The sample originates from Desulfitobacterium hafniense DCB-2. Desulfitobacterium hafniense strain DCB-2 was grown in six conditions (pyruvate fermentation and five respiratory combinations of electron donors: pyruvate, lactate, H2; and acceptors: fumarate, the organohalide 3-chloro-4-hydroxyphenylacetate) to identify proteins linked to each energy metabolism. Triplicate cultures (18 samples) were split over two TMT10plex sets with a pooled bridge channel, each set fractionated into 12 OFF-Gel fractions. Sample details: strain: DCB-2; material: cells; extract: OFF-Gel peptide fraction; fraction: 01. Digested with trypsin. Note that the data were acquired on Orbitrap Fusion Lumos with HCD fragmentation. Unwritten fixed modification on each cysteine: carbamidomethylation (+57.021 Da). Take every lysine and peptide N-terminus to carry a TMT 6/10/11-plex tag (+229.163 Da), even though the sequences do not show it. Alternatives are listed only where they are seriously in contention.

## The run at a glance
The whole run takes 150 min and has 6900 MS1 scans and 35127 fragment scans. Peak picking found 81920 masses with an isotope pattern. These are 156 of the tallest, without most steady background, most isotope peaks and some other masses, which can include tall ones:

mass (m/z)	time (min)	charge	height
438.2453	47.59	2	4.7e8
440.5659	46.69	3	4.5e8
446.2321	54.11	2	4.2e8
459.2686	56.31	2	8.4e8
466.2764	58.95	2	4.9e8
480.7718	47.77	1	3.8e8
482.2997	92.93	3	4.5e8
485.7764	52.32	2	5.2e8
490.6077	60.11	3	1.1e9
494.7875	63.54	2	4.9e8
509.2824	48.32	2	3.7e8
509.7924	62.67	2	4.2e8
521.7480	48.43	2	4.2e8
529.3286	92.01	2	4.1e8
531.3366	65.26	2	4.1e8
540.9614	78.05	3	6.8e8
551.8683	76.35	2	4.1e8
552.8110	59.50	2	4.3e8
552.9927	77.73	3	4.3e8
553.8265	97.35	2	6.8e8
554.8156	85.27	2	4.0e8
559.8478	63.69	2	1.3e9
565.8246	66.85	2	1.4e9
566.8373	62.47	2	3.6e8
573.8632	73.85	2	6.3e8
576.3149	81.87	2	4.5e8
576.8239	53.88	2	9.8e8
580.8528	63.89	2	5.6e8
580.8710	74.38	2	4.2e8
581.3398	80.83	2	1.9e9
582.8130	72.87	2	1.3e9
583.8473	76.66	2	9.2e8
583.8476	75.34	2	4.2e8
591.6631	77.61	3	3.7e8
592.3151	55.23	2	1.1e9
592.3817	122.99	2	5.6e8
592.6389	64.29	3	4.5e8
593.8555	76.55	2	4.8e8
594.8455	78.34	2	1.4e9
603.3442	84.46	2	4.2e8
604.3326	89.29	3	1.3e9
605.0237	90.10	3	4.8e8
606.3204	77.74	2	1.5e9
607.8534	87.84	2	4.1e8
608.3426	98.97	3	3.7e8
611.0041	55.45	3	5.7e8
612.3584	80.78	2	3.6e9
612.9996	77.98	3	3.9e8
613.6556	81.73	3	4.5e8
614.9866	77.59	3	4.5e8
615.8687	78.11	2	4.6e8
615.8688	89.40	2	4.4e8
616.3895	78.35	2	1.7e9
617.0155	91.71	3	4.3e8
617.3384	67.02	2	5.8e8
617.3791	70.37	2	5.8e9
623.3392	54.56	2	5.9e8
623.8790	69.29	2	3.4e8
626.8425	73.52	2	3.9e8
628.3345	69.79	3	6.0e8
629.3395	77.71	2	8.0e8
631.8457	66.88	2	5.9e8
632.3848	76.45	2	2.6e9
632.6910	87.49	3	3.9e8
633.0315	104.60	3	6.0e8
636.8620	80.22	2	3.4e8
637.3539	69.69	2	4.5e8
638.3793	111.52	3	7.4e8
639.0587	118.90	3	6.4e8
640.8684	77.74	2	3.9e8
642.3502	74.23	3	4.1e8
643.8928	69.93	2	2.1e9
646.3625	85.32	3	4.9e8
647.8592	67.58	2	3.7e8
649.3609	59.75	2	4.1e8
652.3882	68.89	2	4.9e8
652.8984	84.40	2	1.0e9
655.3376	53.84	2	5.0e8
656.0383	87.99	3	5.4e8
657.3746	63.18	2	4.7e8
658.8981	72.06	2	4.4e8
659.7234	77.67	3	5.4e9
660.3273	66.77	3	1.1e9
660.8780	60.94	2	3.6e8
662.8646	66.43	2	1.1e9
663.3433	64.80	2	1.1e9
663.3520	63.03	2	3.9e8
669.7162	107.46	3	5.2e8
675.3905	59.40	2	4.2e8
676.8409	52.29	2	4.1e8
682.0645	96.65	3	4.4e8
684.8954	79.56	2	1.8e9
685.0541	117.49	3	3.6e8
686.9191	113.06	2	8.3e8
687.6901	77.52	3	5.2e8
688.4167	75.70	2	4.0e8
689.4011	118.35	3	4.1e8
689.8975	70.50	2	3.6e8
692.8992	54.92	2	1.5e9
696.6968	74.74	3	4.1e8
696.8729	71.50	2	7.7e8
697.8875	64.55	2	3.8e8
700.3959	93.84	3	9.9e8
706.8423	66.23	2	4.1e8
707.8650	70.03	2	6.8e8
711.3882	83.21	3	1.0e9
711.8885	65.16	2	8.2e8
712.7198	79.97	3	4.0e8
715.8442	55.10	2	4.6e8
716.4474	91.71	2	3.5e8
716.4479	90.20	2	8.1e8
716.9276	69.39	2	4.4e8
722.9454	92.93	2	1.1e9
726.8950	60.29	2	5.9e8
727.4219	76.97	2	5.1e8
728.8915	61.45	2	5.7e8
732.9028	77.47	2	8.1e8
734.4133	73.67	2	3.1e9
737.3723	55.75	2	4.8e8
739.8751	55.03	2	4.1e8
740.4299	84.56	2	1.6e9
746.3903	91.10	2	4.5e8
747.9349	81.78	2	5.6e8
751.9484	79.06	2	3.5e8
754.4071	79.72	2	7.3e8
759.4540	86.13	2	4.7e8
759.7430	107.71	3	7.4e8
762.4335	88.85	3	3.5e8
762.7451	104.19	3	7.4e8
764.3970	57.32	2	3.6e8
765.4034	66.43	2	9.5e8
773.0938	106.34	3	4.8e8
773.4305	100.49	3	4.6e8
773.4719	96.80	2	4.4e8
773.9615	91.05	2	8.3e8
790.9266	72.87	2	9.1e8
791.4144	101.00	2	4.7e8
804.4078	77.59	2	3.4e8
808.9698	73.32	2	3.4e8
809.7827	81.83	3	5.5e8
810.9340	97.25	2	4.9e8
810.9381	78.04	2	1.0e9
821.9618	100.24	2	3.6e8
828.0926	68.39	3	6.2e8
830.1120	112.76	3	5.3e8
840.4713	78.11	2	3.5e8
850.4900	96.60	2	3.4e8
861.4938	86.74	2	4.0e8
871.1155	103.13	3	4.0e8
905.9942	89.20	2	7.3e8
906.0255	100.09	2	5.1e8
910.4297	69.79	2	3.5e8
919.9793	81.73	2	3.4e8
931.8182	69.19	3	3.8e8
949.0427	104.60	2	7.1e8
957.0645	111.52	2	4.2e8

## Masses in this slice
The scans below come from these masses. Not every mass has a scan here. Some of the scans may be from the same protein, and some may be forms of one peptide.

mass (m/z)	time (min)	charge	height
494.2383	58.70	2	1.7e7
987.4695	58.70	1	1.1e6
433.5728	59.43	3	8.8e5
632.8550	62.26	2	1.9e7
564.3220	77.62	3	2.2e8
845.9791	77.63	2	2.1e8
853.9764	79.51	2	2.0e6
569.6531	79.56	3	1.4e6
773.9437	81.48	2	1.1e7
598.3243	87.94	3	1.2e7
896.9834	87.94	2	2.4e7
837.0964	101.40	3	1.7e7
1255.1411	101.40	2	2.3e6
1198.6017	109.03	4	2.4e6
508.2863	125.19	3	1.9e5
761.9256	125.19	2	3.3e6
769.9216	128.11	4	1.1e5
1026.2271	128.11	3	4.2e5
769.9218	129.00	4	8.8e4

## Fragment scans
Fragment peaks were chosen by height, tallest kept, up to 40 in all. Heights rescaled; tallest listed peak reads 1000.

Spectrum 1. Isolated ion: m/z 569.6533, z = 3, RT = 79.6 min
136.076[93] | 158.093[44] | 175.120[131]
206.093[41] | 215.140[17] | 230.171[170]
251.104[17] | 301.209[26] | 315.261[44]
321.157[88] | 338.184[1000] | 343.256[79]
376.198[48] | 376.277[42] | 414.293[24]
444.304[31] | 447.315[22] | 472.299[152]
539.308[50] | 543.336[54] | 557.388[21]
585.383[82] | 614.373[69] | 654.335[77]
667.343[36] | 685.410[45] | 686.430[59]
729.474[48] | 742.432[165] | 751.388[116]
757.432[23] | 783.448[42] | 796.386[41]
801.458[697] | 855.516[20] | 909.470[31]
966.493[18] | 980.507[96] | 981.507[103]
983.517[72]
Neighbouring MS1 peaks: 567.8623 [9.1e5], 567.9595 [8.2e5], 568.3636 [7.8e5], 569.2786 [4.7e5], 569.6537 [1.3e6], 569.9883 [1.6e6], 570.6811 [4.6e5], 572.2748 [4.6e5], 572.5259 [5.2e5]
Proposed peptides:
  AIEAAGITPDM(diox)K (confidence 90%)
Labelled peaks: 230.171 = whole tag | 301.209 = b1 | 376.198 = y4++ | 376.277 = y1 | 414.293 = b2 | 539.308 = y2 | 543.336 = b3 | 614.373 = b4 | 654.335 = y3 | 685.410 = b5 | 742.432 = b6 | 751.388 = y4 | 855.516 = b7

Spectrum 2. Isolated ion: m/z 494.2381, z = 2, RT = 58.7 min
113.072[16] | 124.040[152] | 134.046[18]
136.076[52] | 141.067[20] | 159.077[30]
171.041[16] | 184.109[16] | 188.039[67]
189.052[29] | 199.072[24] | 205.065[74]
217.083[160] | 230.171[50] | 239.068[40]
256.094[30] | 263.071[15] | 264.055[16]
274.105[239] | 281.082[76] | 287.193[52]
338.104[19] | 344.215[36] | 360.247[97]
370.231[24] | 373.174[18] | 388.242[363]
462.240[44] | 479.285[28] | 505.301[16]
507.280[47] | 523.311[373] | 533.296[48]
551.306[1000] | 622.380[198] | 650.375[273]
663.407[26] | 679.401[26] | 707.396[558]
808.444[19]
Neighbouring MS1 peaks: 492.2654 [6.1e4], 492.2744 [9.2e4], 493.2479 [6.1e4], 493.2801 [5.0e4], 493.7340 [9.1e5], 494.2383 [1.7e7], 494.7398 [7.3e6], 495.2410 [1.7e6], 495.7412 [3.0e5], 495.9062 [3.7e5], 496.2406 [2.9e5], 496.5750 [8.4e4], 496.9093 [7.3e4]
Proposed peptides:
  GTYVGM(ox)D (confidence 99%)
Labelled peaks: 134.046 = y1 | 136.076 = imm Y | 205.065 = int(GM(ox)) | 217.083 = y2-CH4SO | 230.171 = whole tag | 263.071 = y2-H2O | 274.105 = y3-CH4SO | 281.082 = y2 | 287.193 = b1 | 338.104 = y3 | 360.247 = a2 | 370.231 = b2-H2O | 373.174 = y4-CH4SO | 388.242 = b2 | 462.240 = parent-CH4SO++ | 523.311 = a3 | 533.296 = b3-H2O | 551.306 = b3 | 622.380 = a4 | 650.375 = b4 | 679.401 = a5 | 707.396 = b5

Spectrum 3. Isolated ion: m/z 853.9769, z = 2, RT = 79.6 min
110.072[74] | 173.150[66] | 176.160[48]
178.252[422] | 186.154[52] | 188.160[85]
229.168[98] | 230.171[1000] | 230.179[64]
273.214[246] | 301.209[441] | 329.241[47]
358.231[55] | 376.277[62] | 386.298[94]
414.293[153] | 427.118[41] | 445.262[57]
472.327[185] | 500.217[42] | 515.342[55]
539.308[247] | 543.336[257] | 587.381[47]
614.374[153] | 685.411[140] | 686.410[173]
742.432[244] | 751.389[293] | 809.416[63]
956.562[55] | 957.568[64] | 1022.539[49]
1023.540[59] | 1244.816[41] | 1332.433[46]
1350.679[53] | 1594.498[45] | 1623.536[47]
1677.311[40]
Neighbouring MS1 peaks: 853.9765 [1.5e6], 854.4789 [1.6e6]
The same neutral mass as scan 1, at another charge and at about the same time. Recurring here: scan 1's b2, b3, b4, b5, b6, y1, y2 and y4.
Proposed peptides:
  AIEAAGITPDM(diox)K (confidence 90%)
Labelled peaks: 230.171 = whole tag | 273.214 = a1 | 301.209 = b1 | 376.277 = y1 | 386.298 = a2 | 414.293 = b2 | 515.342 = a3 | 539.308 = y2 | 543.336 = b3 | 614.374 = b4 | 685.411 = b5 | 742.432 = b6 | 751.389 = y4 | 956.562 = b8 | 957.568 = b8 13C | 1022.539 = y7 | 1023.540 = y7 13C

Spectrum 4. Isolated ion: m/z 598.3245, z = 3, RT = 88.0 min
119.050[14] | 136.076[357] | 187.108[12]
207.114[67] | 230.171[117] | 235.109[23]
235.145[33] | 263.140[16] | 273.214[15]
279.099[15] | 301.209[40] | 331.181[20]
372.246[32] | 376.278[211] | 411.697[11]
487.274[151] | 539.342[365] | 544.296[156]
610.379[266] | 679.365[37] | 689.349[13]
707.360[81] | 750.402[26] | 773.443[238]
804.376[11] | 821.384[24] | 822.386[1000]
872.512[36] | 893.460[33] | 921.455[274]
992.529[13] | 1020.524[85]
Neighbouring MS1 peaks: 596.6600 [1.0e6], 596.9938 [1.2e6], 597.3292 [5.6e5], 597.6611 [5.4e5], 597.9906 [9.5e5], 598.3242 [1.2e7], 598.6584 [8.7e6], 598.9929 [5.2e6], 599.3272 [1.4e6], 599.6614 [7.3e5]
Proposed peptides:
  AADGYDVVYAYK (confidence 99%)
Labelled peaks: 136.076 = imm Y | 207.114 = int(YA-CO) | 230.171 = whole tag | 235.109 = int(YA) | 235.145 = int(VY-CO) | 263.140 = int(VY) | 273.214 = a1 | 279.099 = int(YD) | 301.209 = b1 | 372.246 = b2 | 376.278 = y1 | 487.274 = b3 | 539.342 = y2 | 544.296 = b4 | 610.379 = y3 | 679.365 = a5 | 689.349 = b5-H2O | 707.360 = b5 | 773.443 = y4 | 804.376 = b6-H2O | 822.386 = b6 | 872.512 = y5 | 893.460 = a7 | 921.455 = b7 | 992.529 = a8 | 1020.524 = b8

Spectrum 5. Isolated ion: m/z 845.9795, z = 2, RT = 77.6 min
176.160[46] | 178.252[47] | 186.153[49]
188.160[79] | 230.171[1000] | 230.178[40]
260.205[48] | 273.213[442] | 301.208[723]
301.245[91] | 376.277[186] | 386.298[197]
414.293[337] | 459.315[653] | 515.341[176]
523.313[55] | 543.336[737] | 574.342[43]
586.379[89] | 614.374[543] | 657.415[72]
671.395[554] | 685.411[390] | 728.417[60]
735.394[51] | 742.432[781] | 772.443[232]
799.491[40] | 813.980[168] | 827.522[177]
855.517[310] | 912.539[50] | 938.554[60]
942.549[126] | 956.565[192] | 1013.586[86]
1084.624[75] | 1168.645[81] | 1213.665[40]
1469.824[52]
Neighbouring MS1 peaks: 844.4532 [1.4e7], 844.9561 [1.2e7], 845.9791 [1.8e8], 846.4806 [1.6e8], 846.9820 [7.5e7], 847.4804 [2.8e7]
Compared with scan 1, the neutral mass is about 15.99 Da lighter. Recurring here: that scan's b1, b2, b3, b4, b5, b6, b7 and y1. Moved by the same mass: that scan's y2 to 523.313, y4 to 735.394.
Proposed peptides:
  AIEAAGITPDM(ox)K (confidence 99%)
Labelled peaks: 230.171 = whole tag | 273.213 = a1 | 301.208 = b1 | 376.277 = y1 | 386.298 = a2 | 414.293 = b2 | 459.315 = y2-CH4SO | 515.341 = a3 | 523.313 = y2 | 543.336 = b3 | 574.342 = y3-CH4SO | 586.379 = a4 | 614.374 = b4 | 657.415 = a5 | 671.395 = y4-CH4SO | 685.411 = b5 | 735.394 = y4 | 742.432 = b6 | 772.443 = y5-CH4SO | 813.980 = parent-CH4SO++ | 827.522 = a7 | 855.517 = b7 | 938.554 = b8-H2O | 942.549 = y7-CH4SO | 956.565 = b8 | 1013.586 = y8-CH4SO | 1084.624 = y9-CH4SO | 1168.645 = b10 | 1213.665 = y10-CH4SO

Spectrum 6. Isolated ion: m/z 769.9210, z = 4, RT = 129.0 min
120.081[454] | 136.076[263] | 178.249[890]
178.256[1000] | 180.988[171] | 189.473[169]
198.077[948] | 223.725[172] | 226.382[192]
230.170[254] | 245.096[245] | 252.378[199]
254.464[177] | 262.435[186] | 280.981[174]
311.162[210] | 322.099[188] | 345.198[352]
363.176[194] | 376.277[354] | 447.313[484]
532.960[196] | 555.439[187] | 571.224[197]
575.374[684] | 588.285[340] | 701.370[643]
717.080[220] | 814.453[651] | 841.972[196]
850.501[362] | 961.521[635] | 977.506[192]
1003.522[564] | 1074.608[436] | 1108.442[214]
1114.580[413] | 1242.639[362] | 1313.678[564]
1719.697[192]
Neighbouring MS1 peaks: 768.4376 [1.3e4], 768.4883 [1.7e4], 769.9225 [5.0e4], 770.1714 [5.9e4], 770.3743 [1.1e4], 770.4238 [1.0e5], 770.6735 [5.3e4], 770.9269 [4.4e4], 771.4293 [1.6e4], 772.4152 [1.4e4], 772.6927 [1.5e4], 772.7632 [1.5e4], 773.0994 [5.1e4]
Proposed peptides:
  N(deam)GADLIFLPM(ox)YYTPASLIFQQAK (confidence 65%)
  N(deam)GADLIFLP(ox)MYYTPASLIFQQAK (confidence 15%)
  N(deam)GADLIFLPMYYTP(ox)ASLIFQQAK (confidence 15%)
The fragments leave the site open.
Labelled peaks under the best match: 120.081 = imm F | 136.076 = imm Y | 230.170 = whole tag | 345.198 = b1 | 376.277 = y1 | 447.313 = y2 | 571.224 = int(PM(ox)YY) | 575.374 = y3 | 588.285 = b4 | 701.370 = b5 | 814.453 = b6 | 850.501 = y5 | 961.521 = b7 | 1074.608 = b8

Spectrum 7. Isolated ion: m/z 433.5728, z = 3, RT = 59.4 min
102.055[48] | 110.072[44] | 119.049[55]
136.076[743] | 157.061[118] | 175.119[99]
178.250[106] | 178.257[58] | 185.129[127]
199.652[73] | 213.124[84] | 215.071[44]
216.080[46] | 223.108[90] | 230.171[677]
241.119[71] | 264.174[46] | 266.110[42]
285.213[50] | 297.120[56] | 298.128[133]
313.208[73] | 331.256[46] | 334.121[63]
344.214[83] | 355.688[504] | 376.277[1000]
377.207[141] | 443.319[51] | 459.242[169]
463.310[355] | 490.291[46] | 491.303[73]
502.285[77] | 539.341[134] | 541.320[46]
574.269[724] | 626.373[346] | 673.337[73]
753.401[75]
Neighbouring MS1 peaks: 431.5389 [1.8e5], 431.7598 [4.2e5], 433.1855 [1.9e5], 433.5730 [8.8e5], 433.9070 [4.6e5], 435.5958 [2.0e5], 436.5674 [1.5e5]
Proposed peptides:
  NDDVYSK (confidence 99%)
Labelled peaks: 136.076 = imm Y | 230.171 = whole tag | 344.214 = b1 | 376.277 = y1 | 459.242 = b2 | 463.310 = y2 | 574.269 = b3 | 626.373 = y3 | 673.337 = b4

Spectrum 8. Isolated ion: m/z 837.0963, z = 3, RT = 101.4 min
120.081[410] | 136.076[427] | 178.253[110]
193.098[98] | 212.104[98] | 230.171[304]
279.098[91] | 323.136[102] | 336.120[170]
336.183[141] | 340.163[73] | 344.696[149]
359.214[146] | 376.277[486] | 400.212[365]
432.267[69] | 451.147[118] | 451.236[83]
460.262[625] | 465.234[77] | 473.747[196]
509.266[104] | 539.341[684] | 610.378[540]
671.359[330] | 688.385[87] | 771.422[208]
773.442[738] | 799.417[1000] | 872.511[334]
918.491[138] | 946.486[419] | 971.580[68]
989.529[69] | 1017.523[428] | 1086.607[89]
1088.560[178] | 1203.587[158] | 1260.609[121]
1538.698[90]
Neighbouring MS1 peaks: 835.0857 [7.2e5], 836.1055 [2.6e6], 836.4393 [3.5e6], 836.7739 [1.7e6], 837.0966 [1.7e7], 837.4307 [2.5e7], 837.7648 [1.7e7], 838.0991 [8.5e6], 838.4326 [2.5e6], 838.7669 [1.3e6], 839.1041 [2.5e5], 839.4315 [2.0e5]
Compared with scan 4, this peptide measures about 716.32 Da heavier. The peaks in common include scan 4's y1, y2, y3, y4 and y5. Shifted by that mass: that scan's b1 to 1017.523 (b7 here), b2 to 1088.560 (b8 here), b3 to 1203.587 (b9 here), b4 to 1260.609 (b10 here), b6 to 1538.698 (b12 here).
Proposed peptides:
  ETPNQFAADGYDVVYAYK (confidence 99%)
Labelled peaks: 120.081 = imm F | 136.076 = imm Y | 212.104 = int(PN) | 230.171 = whole tag | 279.098 = int(YD) | 336.120 = int(DGY) | 340.163 = int(PNQ) | 359.214 = b1 | 376.277 = y1 | 432.267 = a2 | 451.147 = int(DGYD) | 460.262 = b2 | 539.341 = y2 | 610.378 = y3 | 671.359 = b4 | 771.422 = a5 | 773.442 = y4 | 799.417 = b5 | 872.511 = y5 | 918.491 = a6 | 946.486 = b6 | 971.580 = y6 | 989.529 = a7 | 1017.523 = b7 | 1086.607 = y7 | 1088.560 = b8 | 1203.587 = b9 | 1260.609 = b10 | 1538.698 = b12

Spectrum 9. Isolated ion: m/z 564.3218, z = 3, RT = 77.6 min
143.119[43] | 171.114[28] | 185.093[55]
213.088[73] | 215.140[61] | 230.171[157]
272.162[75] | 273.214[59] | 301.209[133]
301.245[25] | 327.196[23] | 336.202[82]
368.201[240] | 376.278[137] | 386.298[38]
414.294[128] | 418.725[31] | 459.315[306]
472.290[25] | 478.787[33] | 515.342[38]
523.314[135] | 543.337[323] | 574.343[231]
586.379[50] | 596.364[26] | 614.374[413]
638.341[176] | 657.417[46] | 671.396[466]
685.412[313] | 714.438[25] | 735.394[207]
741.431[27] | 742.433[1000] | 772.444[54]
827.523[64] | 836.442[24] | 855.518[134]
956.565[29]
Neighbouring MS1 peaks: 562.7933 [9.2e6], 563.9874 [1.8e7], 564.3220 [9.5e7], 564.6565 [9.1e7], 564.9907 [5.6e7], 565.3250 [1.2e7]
The same neutral mass as scan 5, at another charge and at about the same time. The peaks in common include that scan's b4, b5, b6, b7, b8, y1, y2 and y4.
Proposed peptides:
  AIEAAGITPDM(ox)K (confidence 99%)
Labelled peaks: 143.119 = int(GI-CO) | 171.114 = int(GI) | 185.093 = int(PD-CO) | 213.088 = int(PD) | 215.140 = int(IT) | 230.171 = whole tag | 272.162 = int(GIT) | 273.214 = a1 | 301.209 = b1 | 336.202 = y4-CH4SO++ | 368.201 = y4++ | 376.278 = y1 | 386.298 = a2 | 414.294 = b2 | 418.725 = y5++ | 459.315 = y2-CH4SO | 515.342 = a3 | 523.314 = y2 | 543.337 = b3 | 574.343 = y3-CH4SO | 586.379 = a4 | 596.364 = b4-H2O | 614.374 = b4 | 638.341 = y3 | 657.417 = a5 | 671.396 = y4-CH4SO | 685.412 = b5 | 714.438 = a6 | 735.394 = y4 | 742.433 = b6 | 772.444 = y5-CH4SO | 827.523 = a7 | 836.442 = y5 | 855.518 = b7 | 956.565 = b8

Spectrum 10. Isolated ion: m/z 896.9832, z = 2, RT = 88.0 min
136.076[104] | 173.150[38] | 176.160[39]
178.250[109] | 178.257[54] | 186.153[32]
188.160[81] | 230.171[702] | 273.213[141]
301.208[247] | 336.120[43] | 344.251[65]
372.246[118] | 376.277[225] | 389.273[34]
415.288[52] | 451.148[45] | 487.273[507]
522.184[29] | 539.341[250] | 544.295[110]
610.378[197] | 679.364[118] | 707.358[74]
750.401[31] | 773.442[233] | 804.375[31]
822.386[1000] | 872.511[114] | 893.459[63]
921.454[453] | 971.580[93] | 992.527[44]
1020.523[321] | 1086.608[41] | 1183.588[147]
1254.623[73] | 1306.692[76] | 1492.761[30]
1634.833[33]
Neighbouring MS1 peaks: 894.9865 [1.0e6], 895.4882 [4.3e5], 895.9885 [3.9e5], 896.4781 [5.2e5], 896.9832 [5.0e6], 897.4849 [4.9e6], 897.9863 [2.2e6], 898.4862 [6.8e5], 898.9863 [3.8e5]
The same neutral mass as scan 4, in a different charge state and at about the same time. Shared peaks include scan 4's b6, b7, b8, y1, y2, y3, y4 and y5.
Proposed peptides:
  AADGYDVVYAYK (confidence 99%)
Labelled peaks: 136.076 = imm Y | 230.171 = whole tag | 273.213 = a1 | 301.208 = b1 | 336.120 = int(DGY) | 344.251 = a2 | 372.246 = b2 | 376.277 = y1 | 451.148 = int(DGYD) | 487.273 = b3 | 539.341 = y2 | 544.295 = b4 | 610.378 = y3 | 679.364 = a5 | 707.358 = b5 | 773.442 = y4 | 804.375 = b6-H2O | 822.386 = b6 | 872.511 = y5 | 893.459 = a7 | 921.454 = b7 | 971.580 = y6 | 992.527 = a8 | 1020.523 = b8 | 1086.608 = y7 | 1183.588 = b9 | 1254.623 = b10 | 1306.692 = y9 | 1492.761 = y11

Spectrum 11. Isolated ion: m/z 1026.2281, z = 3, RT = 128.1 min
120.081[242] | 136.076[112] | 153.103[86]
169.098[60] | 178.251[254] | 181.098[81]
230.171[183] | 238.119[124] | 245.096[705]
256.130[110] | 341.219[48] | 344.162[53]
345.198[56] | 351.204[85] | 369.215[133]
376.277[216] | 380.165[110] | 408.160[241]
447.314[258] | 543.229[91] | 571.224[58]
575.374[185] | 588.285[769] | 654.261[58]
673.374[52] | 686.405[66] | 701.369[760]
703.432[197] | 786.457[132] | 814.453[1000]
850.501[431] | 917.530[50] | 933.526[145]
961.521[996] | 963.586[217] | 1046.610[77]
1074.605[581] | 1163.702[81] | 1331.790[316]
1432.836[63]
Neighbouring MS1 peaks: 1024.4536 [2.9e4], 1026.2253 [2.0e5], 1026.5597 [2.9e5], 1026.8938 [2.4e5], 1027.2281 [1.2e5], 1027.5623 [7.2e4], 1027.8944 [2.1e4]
Proposed peptides:
  N(deam)GADLIFLPM(ox)YYTPASLIFQQAK (confidence 85%)
  N(deam)GADLIFLP(ox)MYYTPASLIFQQAK (confidence 15%)
The fragments leave the site open.
Labelled peaks under the best match: 120.081 = imm F | 136.076 = imm Y | 169.098 = int(PA) | 230.171 = whole tag | 238.119 = int(PAS-H2O) | 245.096 = int(PM(ox)) | 256.130 = int(PAS) | 345.198 = b1 | 369.215 = int(PASL) | 376.277 = y1 | 408.160 = int(PM(ox)Y) | 447.314 = y2 | 571.224 = int(PM(ox)YY) | 575.374 = y3 | 588.285 = b4 | 673.374 = a5 | 686.405 = y4-NH3 | 701.369 = b5 | 703.432 = y4 | 786.457 = a6 | 814.453 = b6 | 850.501 = y5 | 933.526 = a7 | 961.521 = b7 | 963.586 = y6 | 1046.610 = a8 | 1074.605 = b8 | 1163.702 = y8 | 1331.790 = y10 | 1432.836 = y11

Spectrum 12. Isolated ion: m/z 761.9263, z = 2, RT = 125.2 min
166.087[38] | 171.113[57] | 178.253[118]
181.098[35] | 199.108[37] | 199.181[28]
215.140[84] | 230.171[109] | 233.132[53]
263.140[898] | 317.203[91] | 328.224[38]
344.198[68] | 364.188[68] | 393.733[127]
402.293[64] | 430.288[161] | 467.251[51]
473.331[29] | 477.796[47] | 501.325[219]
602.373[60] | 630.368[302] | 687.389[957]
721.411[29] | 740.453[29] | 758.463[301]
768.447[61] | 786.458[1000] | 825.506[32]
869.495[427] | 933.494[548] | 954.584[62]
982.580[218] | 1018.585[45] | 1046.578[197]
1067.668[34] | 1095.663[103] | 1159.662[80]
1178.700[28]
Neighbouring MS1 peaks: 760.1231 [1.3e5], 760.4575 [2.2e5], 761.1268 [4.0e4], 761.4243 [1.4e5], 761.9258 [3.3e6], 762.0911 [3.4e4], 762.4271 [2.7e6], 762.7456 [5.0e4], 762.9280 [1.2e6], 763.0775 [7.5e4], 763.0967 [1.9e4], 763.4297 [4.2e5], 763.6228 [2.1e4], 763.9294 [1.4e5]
Proposed peptides:
  SLAEGVM(ox)LLTPF (confidence 99%)
Labelled peaks: 166.087 = y1 | 171.113 = int(TP-CO) | 181.098 = int(TP-H2O) | 199.108 = int(TP) | 215.140 = int(LT) | 230.171 = whole tag | 263.140 = y2 | 317.203 = b1 | 328.224 = int(LLT) | 364.188 = y3 | 402.293 = a2 | 430.288 = b2 | 473.331 = a3 | 501.325 = b3 | 602.373 = a4 | 630.368 = b4 | 687.389 = b5 | 758.463 = a6 | 768.447 = b6-H2O | 786.458 = b6 | 869.495 = b7-CH4SO | 933.494 = b7 | 982.580 = b8-CH4SO | 1018.585 = a8 | 1046.578 = b8 | 1095.663 = b9-CH4SO | 1159.662 = b9

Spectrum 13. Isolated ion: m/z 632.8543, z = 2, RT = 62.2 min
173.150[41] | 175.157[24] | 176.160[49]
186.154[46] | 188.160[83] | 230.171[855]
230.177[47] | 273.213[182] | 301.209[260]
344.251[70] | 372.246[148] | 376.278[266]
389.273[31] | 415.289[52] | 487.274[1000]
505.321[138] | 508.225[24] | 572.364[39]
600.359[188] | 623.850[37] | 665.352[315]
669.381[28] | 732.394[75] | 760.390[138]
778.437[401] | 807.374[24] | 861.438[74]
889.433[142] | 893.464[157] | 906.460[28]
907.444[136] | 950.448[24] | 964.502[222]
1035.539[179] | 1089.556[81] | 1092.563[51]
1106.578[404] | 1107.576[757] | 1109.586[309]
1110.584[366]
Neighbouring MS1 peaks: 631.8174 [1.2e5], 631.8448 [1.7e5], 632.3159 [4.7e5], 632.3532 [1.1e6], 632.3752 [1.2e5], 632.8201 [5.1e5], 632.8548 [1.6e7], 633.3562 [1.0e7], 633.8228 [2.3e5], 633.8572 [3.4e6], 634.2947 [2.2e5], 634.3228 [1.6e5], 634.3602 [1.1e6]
Proposed peptides:
  AADICEK (confidence 99%)
Labelled peaks: 230.171 = whole tag | 273.213 = a1 | 301.209 = b1 | 344.251 = a2 | 372.246 = b2 | 376.278 = y1 | 487.274 = b3 | 505.321 = y2 | 572.364 = a4 | 600.359 = b4 | 623.850 = parent-H2O++ | 665.352 = y3 | 732.394 = a5 | 760.390 = b5 | 778.437 = y4 | 861.438 = a6 | 889.433 = b6 | 893.464 = y5 | 964.502 = y6

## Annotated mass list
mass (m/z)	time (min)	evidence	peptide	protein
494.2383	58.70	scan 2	GTYVGM(ox)D	Extracellular ligand-binding receptor (B8G0I4)
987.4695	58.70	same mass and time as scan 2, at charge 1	GTYVGM(ox)D	Extracellular ligand-binding receptor (B8G0I4)
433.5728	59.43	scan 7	NDDVYSK	Extracellular ligand-binding receptor (B8G0I4)
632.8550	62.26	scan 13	AADICEK	Extracellular ligand-binding receptor (B8G0I4)
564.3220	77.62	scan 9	AIEAAGITPDM(ox)K	Extracellular ligand-binding receptor (B8G0I4)
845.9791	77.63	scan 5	AIEAAGITPDM(ox)K	Extracellular ligand-binding receptor (B8G0I4)
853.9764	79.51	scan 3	AIEAAGITPDM(diox)K	Extracellular ligand-binding receptor (B8G0I4)
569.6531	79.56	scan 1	AIEAAGITPDM(diox)K	Extracellular ligand-binding receptor (B8G0I4)
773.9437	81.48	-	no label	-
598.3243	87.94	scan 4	AADGYDVVYAYK	Extracellular ligand-binding receptor (B8G0I4)
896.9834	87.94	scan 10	AADGYDVVYAYK	Extracellular ligand-binding receptor (B8G0I4)
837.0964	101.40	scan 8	ETPNQFAADGYDVVYAYK	Extracellular ligand-binding receptor (B8G0I4)
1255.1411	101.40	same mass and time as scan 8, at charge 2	ETPNQFAADGYDVVYAYK	Extracellular ligand-binding receptor (B8G0I4)
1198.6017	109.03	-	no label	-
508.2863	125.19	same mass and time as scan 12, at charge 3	SLAEGVM(ox)LLTPF	Extracellular ligand-binding receptor (B8G0I4)
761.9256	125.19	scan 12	SLAEGVM(ox)LLTPF	Extracellular ligand-binding receptor (B8G0I4)
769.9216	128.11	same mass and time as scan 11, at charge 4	N(deam)GADLIFLPM(ox)YYTPASLIFQQAK (site uncertain)	Extracellular ligand-binding receptor (B8G0I4)
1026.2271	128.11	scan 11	N(deam)GADLIFLPM(ox)YYTPASLIFQQAK (site uncertain)	Extracellular ligand-binding receptor (B8G0I4)
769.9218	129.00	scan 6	N(deam)GADLIFLPM(ox)YYTPASLIFQQAK (site uncertain)	Extracellular ligand-binding receptor (B8G0I4)

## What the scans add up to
- Scans 1, 2, 3, 4, 5, 6, 7, 8, 9, 10, 11, 12 and 13: 8 peptides of Extracellular ligand-binding receptor (Dhaf_4926, B8G0I4). These scans cover residues 187-193, 234-256, 282-293, 315-332, 334-352 and 390-396 of its 396 residues.